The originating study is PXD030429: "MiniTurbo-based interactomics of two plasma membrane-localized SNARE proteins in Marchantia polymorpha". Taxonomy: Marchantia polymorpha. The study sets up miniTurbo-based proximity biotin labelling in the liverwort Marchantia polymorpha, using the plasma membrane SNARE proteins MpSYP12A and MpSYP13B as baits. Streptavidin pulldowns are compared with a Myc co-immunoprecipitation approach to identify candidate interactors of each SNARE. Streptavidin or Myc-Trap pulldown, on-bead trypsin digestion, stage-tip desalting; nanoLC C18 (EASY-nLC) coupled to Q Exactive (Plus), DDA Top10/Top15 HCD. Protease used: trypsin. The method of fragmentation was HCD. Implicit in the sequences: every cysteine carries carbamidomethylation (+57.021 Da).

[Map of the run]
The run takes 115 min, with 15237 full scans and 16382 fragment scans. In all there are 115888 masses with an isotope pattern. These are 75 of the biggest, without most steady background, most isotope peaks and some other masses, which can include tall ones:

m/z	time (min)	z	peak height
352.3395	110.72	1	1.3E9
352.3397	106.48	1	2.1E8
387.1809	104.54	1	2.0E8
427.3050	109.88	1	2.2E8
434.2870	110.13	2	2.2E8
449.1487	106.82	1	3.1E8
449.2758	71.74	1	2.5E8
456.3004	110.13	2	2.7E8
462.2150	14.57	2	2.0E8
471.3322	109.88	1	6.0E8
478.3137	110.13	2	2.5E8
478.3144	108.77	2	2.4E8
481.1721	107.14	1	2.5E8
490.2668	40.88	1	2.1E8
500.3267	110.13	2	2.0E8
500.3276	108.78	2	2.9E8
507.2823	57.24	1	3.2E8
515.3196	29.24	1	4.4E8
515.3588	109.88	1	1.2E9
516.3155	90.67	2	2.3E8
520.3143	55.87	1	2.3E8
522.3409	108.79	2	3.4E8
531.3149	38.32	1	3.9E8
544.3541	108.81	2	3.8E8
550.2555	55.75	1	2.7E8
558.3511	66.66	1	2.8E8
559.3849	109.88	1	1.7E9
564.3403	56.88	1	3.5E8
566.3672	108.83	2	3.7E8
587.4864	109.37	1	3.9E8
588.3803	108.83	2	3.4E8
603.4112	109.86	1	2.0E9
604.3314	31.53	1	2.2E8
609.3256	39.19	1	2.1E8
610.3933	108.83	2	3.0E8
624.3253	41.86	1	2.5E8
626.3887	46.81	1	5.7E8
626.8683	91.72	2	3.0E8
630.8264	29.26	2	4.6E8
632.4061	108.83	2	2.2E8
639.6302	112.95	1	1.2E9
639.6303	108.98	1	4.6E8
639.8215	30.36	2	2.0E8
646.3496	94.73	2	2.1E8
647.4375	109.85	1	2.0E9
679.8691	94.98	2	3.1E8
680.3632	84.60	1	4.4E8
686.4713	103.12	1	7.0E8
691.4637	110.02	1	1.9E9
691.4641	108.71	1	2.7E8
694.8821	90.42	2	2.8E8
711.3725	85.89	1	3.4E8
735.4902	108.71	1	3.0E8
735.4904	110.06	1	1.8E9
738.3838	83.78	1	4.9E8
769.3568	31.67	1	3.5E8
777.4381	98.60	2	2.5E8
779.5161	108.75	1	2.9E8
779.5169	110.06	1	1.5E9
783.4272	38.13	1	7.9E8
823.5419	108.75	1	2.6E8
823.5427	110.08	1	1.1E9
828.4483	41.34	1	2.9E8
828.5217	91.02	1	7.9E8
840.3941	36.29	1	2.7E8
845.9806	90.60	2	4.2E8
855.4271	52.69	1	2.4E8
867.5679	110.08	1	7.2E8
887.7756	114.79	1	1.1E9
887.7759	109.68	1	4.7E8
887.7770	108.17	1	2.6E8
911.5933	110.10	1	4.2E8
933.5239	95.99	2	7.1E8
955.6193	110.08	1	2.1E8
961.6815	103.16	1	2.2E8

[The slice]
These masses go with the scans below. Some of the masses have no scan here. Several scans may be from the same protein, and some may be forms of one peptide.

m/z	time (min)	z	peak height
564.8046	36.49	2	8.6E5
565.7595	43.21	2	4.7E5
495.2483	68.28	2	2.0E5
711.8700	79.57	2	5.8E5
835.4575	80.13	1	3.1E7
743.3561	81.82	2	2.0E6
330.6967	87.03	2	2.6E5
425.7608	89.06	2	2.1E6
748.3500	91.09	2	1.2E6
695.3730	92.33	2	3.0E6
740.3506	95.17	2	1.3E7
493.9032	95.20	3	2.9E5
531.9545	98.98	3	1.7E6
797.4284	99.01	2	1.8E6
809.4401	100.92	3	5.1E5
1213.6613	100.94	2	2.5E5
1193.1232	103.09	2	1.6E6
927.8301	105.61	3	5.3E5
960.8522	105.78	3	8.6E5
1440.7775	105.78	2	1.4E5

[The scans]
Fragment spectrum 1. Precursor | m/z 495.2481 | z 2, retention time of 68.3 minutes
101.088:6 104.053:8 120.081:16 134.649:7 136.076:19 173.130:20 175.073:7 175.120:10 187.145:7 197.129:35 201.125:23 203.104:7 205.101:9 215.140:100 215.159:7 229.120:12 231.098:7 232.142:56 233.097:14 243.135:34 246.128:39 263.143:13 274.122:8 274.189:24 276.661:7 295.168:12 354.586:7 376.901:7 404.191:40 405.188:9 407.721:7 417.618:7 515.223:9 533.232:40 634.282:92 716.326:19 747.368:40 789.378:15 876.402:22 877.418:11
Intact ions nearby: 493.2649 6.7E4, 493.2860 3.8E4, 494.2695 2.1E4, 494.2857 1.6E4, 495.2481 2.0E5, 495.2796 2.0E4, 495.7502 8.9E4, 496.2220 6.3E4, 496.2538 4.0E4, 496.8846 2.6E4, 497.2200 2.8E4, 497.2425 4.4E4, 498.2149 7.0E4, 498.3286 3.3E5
What it could be:
1. EIITEGDGR | 99%
Source protein: Acetolactate synthase (Mp_7g01940, A0AAF6BV84)
Assignments: {"215.140": "a2", "634.282": "y6", "232.142": "y2", "533.232": "y5", "747.368": "y7", "404.191": "y4", "243.135": "b2", "175.120": "y1", "515.223": "y5-18", "231.098": "int TE", "203.104": "int TE-28"}

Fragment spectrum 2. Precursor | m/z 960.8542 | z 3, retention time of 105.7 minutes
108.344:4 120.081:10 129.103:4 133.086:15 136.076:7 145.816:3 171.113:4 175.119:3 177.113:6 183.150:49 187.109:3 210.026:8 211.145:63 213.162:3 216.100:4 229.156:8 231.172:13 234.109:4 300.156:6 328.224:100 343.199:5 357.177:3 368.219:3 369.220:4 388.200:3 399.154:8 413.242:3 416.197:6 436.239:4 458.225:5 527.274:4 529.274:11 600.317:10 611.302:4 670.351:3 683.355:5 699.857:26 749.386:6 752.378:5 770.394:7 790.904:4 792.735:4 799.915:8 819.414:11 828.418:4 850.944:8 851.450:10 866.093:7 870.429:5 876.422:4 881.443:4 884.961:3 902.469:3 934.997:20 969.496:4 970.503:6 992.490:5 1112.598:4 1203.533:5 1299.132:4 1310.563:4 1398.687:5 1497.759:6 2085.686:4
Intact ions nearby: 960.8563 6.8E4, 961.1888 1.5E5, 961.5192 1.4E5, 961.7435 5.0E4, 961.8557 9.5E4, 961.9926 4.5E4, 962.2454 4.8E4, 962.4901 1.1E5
What it could be:
1. VGVCIATSGPGATNLVTGLADALLDSVPLV | 90%
Source protein: Acetolactate synthase (Mp_7g01940, A0AAF6BV84)
Assignments: {"328.224": "y3", "231.172": "y2", "529.274": "b5", "600.317": "b6", "770.394": "b8-18", "300.156": "int LAD", "416.197": "b4", "1497.759": "b16", "1398.687": "b15", "683.355": "b7-18", "343.199": "int TGLA", "1112.598": "y11", "129.103": "a2", "357.177": "int GLAD", "388.200": "a4"}

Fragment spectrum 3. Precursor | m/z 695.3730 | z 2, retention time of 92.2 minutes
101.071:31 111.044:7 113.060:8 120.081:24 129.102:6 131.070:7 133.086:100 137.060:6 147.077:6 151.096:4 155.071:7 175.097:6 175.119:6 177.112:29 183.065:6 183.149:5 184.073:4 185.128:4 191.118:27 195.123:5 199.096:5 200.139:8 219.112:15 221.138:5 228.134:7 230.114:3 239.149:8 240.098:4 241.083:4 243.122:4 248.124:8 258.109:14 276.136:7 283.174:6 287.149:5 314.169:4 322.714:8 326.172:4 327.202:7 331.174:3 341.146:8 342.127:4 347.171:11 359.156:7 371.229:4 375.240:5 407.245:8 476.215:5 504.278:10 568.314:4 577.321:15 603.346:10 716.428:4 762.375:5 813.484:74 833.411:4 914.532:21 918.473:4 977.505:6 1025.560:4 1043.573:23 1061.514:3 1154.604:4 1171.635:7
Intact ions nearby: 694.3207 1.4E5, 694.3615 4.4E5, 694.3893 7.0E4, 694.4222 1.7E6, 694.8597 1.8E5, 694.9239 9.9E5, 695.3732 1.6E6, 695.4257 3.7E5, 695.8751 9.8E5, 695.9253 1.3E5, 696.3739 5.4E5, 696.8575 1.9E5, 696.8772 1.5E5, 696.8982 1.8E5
What it could be:
1. AFQETPIVEVTR | 99%
Source protein: Acetolactate synthase (Mp_7g01940, A0AAF6BV84)
Assignments: {"813.484": "y7", "101.071": "Q immonium", "191.118": "a2", "120.081": "F immonium", "1043.573": "y9", "914.532": "y8", "219.112": "b2", "258.109": "int QE", "347.171": "b3", "603.346": "y5", "504.278": "y4", "407.245": "y7^2", "341.146": "int QET-18", "1171.635": "y10", "359.156": "int QET", "276.136": "int FQ", "175.119": "y1", "476.215": "b4", "240.098": "int QE-18", "716.428": "y6", "1025.560": "y9-18", "1154.604": "y10-17", "230.114": "int QE-28"}

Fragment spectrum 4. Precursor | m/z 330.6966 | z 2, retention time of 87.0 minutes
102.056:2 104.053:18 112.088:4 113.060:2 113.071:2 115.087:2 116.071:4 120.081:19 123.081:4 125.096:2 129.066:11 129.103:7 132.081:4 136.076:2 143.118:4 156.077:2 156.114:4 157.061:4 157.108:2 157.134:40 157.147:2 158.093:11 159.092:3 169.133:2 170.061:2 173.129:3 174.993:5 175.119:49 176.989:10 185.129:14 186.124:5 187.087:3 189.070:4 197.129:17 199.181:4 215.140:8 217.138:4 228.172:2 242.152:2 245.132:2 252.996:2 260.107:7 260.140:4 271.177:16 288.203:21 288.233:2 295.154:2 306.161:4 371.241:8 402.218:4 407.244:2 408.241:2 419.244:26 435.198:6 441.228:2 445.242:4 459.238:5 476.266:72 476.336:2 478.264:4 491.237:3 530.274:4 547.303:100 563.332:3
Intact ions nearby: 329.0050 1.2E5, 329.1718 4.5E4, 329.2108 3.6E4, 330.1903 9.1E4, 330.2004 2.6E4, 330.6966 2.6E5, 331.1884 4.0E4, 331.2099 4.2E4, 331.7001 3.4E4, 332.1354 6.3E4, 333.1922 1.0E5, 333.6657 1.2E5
What it could be: none found

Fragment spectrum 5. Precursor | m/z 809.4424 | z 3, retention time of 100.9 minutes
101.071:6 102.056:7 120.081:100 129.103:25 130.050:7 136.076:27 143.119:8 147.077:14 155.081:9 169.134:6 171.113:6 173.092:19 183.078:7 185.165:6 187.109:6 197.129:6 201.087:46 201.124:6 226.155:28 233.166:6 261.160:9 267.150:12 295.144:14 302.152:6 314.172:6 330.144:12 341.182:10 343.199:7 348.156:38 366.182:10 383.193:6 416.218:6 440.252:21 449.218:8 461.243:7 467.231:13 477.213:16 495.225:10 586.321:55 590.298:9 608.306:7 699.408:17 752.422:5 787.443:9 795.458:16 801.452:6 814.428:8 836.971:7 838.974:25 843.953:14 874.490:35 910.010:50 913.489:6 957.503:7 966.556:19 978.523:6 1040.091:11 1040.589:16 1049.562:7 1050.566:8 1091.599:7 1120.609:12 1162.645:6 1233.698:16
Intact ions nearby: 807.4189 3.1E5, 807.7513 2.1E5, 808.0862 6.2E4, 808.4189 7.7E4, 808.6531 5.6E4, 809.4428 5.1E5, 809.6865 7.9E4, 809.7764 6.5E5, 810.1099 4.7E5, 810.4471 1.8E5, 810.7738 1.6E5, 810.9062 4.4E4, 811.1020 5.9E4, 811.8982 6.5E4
What it could be:
1. EAFFLAASGRPGPVLVDIPKDVQ | 99%
Source protein: Acetolactate synthase (Mp_7g01940, A0AAF6BV84)
Assignments: {"120.081": "F immonium", "586.321": "y5", "910.010": "y18^2", "201.087": "b2", "348.156": "b3", "874.490": "y17^2", "226.155": "int PK", "838.974": "y16^2", "440.252": "int PKDV", "966.556": "y19^2", "173.092": "a2", "699.408": "y6", "795.458": "y15^2", "1040.589": "y20^2+i", "477.213": "b4-18", "147.077": "y1", "295.144": "int FF", "467.231": "a4", "330.144": "b3-18", "267.150": "int FF-28", "1040.091": "y20^2", "341.182": "int PKD", "495.225": "b4", "366.182": "int AFF", "261.160": "int FL", "590.298": "b5-18", "155.081": "int PG", "814.428": "y7", "183.078": "b2-18", "130.050": "y1-17", "343.199": "int KDV", "102.056": "a1", "608.306": "b5", "913.489": "y8", "101.071": "Q immonium", "233.166": "int FL-28", "197.129": "int PV", "169.134": "int PV-28"}

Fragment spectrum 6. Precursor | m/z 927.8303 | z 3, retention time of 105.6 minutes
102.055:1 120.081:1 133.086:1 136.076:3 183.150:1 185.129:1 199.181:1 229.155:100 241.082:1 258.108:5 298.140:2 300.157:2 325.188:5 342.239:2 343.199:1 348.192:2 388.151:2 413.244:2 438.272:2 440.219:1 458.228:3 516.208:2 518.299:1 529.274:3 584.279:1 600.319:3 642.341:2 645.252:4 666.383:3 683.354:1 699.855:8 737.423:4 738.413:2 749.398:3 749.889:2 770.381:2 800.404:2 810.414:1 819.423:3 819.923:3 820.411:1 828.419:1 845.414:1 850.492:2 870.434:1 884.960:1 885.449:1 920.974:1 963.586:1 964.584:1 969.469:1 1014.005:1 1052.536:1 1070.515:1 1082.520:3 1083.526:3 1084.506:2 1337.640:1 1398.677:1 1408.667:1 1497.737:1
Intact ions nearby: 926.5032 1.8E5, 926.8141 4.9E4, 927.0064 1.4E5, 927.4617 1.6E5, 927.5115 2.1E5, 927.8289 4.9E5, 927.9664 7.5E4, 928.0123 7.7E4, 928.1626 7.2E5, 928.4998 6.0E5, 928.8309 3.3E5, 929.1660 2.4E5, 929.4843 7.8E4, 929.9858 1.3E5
Against scan 2, the neutral mass is about 99.07 Da lighter. The peaks in common include that scan's b5, b6, b15 and b16. Shifted by that mass: scan 2's y3 to 229.155 (y2 here).
What it could be:
1. VGVCIATSGPGATNLVTGLADALLDSVPL | 60%
Source protein: Acetolactate synthase (Mp_7g01940, A0AAF6BV84), if the peptide is right
Assignments: {"229.155": "y2", "258.108": "int ADA", "529.274": "b5", "600.319": "b6", "770.381": "b8-18", "185.129": "int IA", "1070.515": "b12", "1497.737": "b16", "1398.677": "b15", "683.354": "b7-18", "1052.536": "b12-18", "845.414": "b9"}

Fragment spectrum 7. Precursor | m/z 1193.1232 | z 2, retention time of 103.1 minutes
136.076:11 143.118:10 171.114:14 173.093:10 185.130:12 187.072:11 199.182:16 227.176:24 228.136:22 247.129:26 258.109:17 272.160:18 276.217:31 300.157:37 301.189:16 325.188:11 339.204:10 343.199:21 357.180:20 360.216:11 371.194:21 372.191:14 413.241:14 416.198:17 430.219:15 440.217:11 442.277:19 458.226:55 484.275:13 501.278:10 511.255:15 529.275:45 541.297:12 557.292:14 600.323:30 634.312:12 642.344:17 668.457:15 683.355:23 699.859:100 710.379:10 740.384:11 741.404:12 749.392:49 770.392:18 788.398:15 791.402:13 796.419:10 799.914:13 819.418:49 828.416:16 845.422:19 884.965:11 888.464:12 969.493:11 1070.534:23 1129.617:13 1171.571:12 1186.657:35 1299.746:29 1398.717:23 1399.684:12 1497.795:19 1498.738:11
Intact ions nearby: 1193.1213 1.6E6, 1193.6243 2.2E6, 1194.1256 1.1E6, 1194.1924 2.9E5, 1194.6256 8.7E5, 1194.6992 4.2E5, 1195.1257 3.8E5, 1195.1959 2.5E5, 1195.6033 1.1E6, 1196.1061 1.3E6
Against scan 2, the neutral mass is about 495.31 Da lighter. The peaks in common include scan 2's b4, b5, b6 and b15.
What it could be:
1. VGVCIATSGPGATNLVTGLADALLD | 90%
Source protein: Acetolactate synthase (Mp_7g01940, A0AAF6BV84)
Assignments: {"529.275": "b5", "300.157": "int LAD", "600.323": "b6", "247.129": "y2", "1070.534": "b12", "1398.717": "b15", "683.355": "b7-18", "371.194": "int LADA", "343.199": "int TGLA", "357.180": "int GLAD", "1497.795": "b16", "845.422": "b9", "770.392": "b8-18", "272.160": "int TGL", "258.109": "int ADA", "416.198": "b4", "788.398": "b8", "413.241": "y4-18", "888.464": "y9", "1171.571": "b13", "360.216": "y3"}

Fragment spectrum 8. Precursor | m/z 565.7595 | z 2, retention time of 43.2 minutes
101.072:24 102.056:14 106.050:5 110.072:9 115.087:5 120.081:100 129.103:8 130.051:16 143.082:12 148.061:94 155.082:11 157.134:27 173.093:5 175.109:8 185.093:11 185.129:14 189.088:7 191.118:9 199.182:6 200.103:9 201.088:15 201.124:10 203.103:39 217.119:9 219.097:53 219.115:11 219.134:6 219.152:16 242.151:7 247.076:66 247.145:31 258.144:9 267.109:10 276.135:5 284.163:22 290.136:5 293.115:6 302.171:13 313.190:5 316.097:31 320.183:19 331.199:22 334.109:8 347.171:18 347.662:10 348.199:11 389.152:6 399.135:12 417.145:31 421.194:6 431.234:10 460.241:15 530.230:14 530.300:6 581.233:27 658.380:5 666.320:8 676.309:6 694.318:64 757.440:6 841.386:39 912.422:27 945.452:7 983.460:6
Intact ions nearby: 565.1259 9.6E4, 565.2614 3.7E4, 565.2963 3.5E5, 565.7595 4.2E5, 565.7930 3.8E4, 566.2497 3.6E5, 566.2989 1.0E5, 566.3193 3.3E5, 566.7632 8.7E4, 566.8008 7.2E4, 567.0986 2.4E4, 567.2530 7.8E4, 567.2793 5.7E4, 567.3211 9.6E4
What it could be:
1. HEQGEIFAAE | 99%
Source protein: Acetolactate synthase (Mp_7g01940, A0AAF6BV84)
Assignments: {"120.081": "F immonium", "148.061": "y1", "694.318": "b6", "219.097": "y2", "841.386": "b7", "912.422": "b8", "581.233": "b5", "101.072": "Q immonium", "130.051": "y1-18", "201.088": "y2-18", "102.056": "E immonium", "143.082": "int AA", "219.115": "int FA", "347.662": "b6^2", "267.109": "b2", "191.118": "int FA-28", "110.072": "H immonium", "666.320": "a6", "421.194": "b7^2", "983.460": "b9", "676.309": "b6-18", "290.136": "y3", "115.087": "int AA-28"}

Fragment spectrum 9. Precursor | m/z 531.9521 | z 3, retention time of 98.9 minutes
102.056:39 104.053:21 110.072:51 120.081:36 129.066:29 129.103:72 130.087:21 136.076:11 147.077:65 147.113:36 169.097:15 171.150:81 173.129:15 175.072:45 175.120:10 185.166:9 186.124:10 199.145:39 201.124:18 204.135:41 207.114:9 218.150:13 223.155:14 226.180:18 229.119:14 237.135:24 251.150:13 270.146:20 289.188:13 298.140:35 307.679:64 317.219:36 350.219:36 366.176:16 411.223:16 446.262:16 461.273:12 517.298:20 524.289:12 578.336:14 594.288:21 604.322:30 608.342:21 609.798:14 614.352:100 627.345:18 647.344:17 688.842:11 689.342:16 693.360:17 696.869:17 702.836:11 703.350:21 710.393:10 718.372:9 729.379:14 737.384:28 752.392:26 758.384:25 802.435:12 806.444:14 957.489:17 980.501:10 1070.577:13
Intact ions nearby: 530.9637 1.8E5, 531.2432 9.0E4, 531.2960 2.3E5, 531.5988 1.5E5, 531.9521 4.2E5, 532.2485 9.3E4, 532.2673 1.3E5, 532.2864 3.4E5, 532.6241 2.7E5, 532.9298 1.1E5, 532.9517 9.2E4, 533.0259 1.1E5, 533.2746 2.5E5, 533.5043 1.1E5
What it could be:
1. SSIVHIDIDPAEIGK | 99%
Source protein: Acetolactate synthase (Mp_7g01940, A0AAF6BV84)
Assignments: {"614.352": "y6", "129.103": "y1-18", "147.077": "a2", "307.679": "y6^2", "110.072": "H immonium", "175.072": "b2", "204.135": "y2", "102.056": "E immonium", "317.219": "y3", "147.113": "y1", "350.219": "int IVH", "298.140": "int PAE", "604.322": "y11^2", "752.392": "b7", "237.135": "int VH", "130.087": "y1-17", "517.298": "y5", "270.146": "b3-18", "201.124": "int SI", "957.489": "y9", "411.223": "int PAEI", "446.262": "y4", "366.176": "int HID", "169.097": "int PA", "173.129": "int SI-28", "729.379": "y7", "229.119": "int ID", "223.155": "int HI-28", "1070.577": "y10", "251.150": "int HI", "524.289": "b5", "186.124": "y2-18", "980.501": "b9", "710.393": "y13^2"}

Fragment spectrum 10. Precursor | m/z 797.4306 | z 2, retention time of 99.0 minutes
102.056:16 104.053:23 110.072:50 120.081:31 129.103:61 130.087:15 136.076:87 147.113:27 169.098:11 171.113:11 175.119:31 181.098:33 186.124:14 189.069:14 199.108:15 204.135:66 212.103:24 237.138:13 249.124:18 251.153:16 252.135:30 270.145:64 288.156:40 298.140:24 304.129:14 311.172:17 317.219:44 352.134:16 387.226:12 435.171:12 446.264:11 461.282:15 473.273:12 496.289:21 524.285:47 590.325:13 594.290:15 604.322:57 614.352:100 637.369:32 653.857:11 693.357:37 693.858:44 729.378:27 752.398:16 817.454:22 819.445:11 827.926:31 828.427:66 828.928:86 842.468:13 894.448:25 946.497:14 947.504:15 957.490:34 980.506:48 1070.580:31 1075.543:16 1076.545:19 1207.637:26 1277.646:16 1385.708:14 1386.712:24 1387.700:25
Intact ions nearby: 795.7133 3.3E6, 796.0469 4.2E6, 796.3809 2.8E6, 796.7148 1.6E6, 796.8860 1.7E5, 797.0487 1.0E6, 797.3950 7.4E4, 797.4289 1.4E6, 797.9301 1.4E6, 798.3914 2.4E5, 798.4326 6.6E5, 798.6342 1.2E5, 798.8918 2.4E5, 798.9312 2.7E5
Same neutral mass as scan 9, at another charge and at about the same time. Recurring here: scan 9's y2, y3, y4, y6, y7, y9, y10 and y11^2.
What it could be:
1. SSIVHIDIDPAEIGK | 99%
Source protein: Acetolactate synthase (Mp_7g01940, A0AAF6BV84)
Assignments: {"614.352": "y6", "204.135": "y2", "270.145": "b3-18", "129.103": "y1-18", "604.322": "y11^2", "110.072": "H immonium", "980.506": "b9", "524.285": "b5", "317.219": "y3", "288.156": "b3", "957.490": "y9", "637.369": "b6", "1070.580": "y10", "729.378": "y7", "147.113": "y1", "1207.637": "y11", "298.140": "int PAE", "496.289": "a5", "1277.646": "b12", "251.153": "int HI", "102.056": "E immonium", "752.398": "b7", "130.087": "y1-17", "186.124": "y2-18", "842.468": "y8", "237.138": "int VH", "387.226": "b4", "446.264": "y4", "171.113": "int IG", "653.857": "y12^2", "169.098": "int PA"}

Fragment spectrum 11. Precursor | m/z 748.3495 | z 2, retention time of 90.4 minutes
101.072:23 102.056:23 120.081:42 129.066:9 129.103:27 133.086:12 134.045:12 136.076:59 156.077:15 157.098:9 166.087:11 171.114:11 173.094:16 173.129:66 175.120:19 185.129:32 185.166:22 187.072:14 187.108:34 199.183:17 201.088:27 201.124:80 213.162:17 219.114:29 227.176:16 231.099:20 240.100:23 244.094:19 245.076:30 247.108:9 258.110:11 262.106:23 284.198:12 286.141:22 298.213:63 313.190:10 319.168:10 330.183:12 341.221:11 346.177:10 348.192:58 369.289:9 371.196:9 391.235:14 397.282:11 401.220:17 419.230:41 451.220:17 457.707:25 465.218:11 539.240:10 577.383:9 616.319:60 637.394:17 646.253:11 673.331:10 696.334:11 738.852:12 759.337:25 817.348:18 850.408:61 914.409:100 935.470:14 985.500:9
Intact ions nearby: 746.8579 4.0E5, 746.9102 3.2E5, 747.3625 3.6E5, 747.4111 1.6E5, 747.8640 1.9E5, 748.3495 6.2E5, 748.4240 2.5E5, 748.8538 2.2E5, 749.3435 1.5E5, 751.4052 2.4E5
What it could be:
1. TVFAYPGGASM[Oxidation]EIH | 80%
Source protein: Acetolactate synthase (Mp_7g01940, A0AAF6BV84), if the peptide is right
Assignments: {"914.409": "y9", "201.124": "b2", "173.129": "a2", "850.408": "y9-64", "136.076": "Y immonium", "348.192": "b3", "120.081": "F immonium", "419.230": "b4", "457.707": "y9^2", "102.056": "E immonium", "817.348": "y8", "401.220": "b4-18", "156.077": "y1", "391.235": "a4", "330.183": "b3-18", "696.334": "y7-64", "539.240": "y10^2"}

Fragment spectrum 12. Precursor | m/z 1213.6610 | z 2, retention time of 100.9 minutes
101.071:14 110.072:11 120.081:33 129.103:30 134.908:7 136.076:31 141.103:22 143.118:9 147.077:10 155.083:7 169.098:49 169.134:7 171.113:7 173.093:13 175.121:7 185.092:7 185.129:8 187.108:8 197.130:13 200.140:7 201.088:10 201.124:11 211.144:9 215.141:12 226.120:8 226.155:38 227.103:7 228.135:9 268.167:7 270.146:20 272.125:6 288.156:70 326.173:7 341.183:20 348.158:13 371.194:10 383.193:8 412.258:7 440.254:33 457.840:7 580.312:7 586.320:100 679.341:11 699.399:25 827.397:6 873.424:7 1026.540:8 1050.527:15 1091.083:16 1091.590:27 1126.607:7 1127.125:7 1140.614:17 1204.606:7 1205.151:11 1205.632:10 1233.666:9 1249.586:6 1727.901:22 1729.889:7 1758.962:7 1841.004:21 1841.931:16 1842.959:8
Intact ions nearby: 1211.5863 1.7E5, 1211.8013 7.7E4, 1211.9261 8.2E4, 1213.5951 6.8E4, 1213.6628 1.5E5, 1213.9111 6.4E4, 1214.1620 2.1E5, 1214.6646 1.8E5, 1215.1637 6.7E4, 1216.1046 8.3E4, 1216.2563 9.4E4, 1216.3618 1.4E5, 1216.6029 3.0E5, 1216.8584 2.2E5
The same neutral mass as scan 5, in a different charge state and at about the same time. The peaks in common include that scan's b2, b3, y1, y5 and y6.
What it could be:
1. EAFFLAASGRPGPVLVDIPKDVQ | 90%
Source protein: Acetolactate synthase (Mp_7g01940, A0AAF6BV84)
Assignments: {"586.320": "y5", "120.081": "F immonium", "1091.590": "b21^2+i", "699.399": "y6", "1727.901": "b17", "1841.004": "b18", "341.183": "int PKD", "1140.614": "b22^2", "1091.083": "b21^2", "1050.527": "b10", "101.071": "Q immonium", "348.158": "b3", "173.093": "a2", "679.341": "b6", "1205.151": "parent-17^2", "201.088": "b2", "147.077": "y1", "228.135": "y2-18", "1204.606": "b12"}

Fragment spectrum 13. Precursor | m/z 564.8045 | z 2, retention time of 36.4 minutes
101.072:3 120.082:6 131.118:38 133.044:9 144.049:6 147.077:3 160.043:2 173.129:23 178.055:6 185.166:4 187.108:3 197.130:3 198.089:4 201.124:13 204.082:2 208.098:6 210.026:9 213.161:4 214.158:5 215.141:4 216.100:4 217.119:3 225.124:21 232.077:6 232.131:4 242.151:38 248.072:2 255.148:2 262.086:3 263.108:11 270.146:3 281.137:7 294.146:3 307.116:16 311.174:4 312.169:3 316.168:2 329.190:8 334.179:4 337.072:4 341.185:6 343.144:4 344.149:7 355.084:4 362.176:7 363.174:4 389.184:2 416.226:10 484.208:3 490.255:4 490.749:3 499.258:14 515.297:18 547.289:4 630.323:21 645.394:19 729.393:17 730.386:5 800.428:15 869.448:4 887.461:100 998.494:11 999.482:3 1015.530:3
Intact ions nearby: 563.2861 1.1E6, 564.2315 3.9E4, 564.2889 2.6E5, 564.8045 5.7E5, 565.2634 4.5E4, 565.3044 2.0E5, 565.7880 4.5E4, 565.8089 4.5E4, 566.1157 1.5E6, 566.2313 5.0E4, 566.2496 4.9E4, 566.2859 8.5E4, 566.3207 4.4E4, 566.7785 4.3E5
What it could be:
1. IQSAVDVSGPR | 99%
Source protein: Acetolactate synthase (Mp_7g01940, A0AAF6BV84)
Assignments: {"887.461": "y9", "242.151": "b2", "225.124": "b2-17", "630.323": "y6", "515.297": "y5", "729.393": "y7", "800.428": "b8", "499.258": "y10-18^2", "998.494": "y10-17", "416.226": "y4", "329.190": "y3", "341.185": "int VSGP", "214.158": "a2", "869.448": "y9-18", "198.089": "int QS-18", "311.174": "b3-18", "216.100": "int QS", "101.072": "Q immonium", "1015.530": "y10", "187.108": "int VS", "312.169": "y3-17", "255.148": "y2-17"}

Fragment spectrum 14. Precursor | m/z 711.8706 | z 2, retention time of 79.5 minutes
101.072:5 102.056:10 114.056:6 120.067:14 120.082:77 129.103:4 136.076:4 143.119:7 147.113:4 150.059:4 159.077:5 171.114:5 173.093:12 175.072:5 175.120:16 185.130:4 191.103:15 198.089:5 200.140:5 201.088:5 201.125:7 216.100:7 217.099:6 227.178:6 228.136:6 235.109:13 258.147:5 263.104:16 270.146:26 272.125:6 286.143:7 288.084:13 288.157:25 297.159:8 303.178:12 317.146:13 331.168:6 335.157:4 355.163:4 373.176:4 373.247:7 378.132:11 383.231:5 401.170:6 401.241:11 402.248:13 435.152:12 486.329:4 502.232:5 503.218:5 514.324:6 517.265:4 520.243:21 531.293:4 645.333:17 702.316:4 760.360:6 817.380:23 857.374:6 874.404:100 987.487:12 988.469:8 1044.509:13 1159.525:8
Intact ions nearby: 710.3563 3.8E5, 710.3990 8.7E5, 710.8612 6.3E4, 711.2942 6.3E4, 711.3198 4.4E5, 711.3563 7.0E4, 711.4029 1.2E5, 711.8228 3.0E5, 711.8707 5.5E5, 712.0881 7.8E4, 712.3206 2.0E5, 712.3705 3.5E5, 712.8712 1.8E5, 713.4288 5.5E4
What it could be: unknown
Part of the spectrum fits: FDDGLGGDNEVQR, 2+, precursor 711.32. Ions: y1 175.120, b2 263.104, y2 303.178, b3 378.132, y3 402.248, b4 435.152, y5 645.333, y6 760.360, y7 817.380, y8 874.404, y9 987.487, y10 1044.509

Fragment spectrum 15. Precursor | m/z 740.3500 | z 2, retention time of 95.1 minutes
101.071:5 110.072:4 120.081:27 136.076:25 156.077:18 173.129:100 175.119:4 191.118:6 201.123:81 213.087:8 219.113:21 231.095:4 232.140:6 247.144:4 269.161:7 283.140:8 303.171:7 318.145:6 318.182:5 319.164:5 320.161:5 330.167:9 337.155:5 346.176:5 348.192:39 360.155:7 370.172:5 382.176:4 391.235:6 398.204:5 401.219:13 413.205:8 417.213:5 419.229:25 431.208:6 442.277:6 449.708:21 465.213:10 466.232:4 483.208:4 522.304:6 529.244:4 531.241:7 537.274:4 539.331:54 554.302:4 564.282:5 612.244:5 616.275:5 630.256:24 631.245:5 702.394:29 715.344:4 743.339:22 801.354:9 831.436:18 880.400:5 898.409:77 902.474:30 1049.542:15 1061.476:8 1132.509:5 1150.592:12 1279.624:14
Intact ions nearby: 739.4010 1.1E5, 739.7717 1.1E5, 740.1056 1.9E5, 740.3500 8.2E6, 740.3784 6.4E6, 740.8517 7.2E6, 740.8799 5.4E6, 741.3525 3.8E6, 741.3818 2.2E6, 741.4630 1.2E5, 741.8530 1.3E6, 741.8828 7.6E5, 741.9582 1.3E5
What it could be:
1. TVFAYPGGASMEIH | 99%
Source protein: Acetolactate synthase (Mp_7g01940, A0AAF6BV84)
Assignments: {"173.129": "a2", "201.123": "b2", "898.409": "y9", "348.192": "b3", "120.081": "F immonium", "419.229": "b4", "136.076": "Y immonium", "219.113": "int FA", "449.708": "y9^2", "156.077": "y1", "401.219": "b4-18", "801.354": "y8", "283.140": "int PGGA", "1061.476": "y10", "531.241": "y10^2", "269.161": "y2", "191.118": "int FA-28", "391.235": "a4", "318.145": "int YPG", "398.204": "y3", "564.282": "b5-18", "370.172": "int PGGAS", "616.275": "y5", "318.182": "int VFA", "880.400": "y9-18", "1132.509": "y11", "110.072": "H immonium", "247.144": "int VF", "382.176": "int FAY", "529.244": "y4"}

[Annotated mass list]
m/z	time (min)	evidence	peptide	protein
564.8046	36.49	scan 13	IQSAVDVSGPR	Acetolactate synthase (A0AAF6BV84)
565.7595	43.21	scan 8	HEQGEIFAAE	Acetolactate synthase (A0AAF6BV84)
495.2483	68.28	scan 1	EIITEGDGR	Acetolactate synthase (A0AAF6BV84)
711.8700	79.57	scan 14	not assigned	-
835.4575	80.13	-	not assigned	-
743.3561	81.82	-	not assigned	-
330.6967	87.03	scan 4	not assigned	-
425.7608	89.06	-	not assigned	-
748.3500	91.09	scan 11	TVFAYPGGASM[Oxidation]EIH (uncertain)	Acetolactate synthase (A0AAF6BV84), if the peptide is right
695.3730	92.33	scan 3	AFQETPIVEVTR	Acetolactate synthase (A0AAF6BV84)
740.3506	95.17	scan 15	TVFAYPGGASMEIH	Acetolactate synthase (A0AAF6BV84)
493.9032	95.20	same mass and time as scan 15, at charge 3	TVFAYPGGASMEIH	Acetolactate synthase (A0AAF6BV84)
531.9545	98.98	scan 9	SSIVHIDIDPAEIGK	Acetolactate synthase (A0AAF6BV84)
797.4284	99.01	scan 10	SSIVHIDIDPAEIGK	Acetolactate synthase (A0AAF6BV84)
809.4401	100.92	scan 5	EAFFLAASGRPGPVLVDIPKDVQ	Acetolactate synthase (A0AAF6BV84)
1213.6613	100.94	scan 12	EAFFLAASGRPGPVLVDIPKDVQ	Acetolactate synthase (A0AAF6BV84)
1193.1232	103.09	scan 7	VGVCIATSGPGATNLVTGLADALLD	Acetolactate synthase (A0AAF6BV84)
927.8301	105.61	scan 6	VGVCIATSGPGATNLVTGLADALLDSVPL (uncertain)	Acetolactate synthase (A0AAF6BV84), if the peptide is right
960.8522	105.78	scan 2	VGVCIATSGPGATNLVTGLADALLDSVPLV	Acetolactate synthase (A0AAF6BV84)
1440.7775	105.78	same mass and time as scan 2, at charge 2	VGVCIATSGPGATNLVTGLADALLDSVPLV	Acetolactate synthase (A0AAF6BV84)

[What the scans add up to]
- Scans 1, 2, 3, 5, 7, 8, 9, 10, 12, 13 and 15: 9 peptides of Acetolactate synthase (Mp_7g01940, A0AAF6BV84). These scans cover residues 72-82, 124-137, 153-162, 171-200, 215-226, 247-269, 399-413 and 667-675 of its 678 residues. Scans 6 and 11 may belong here too.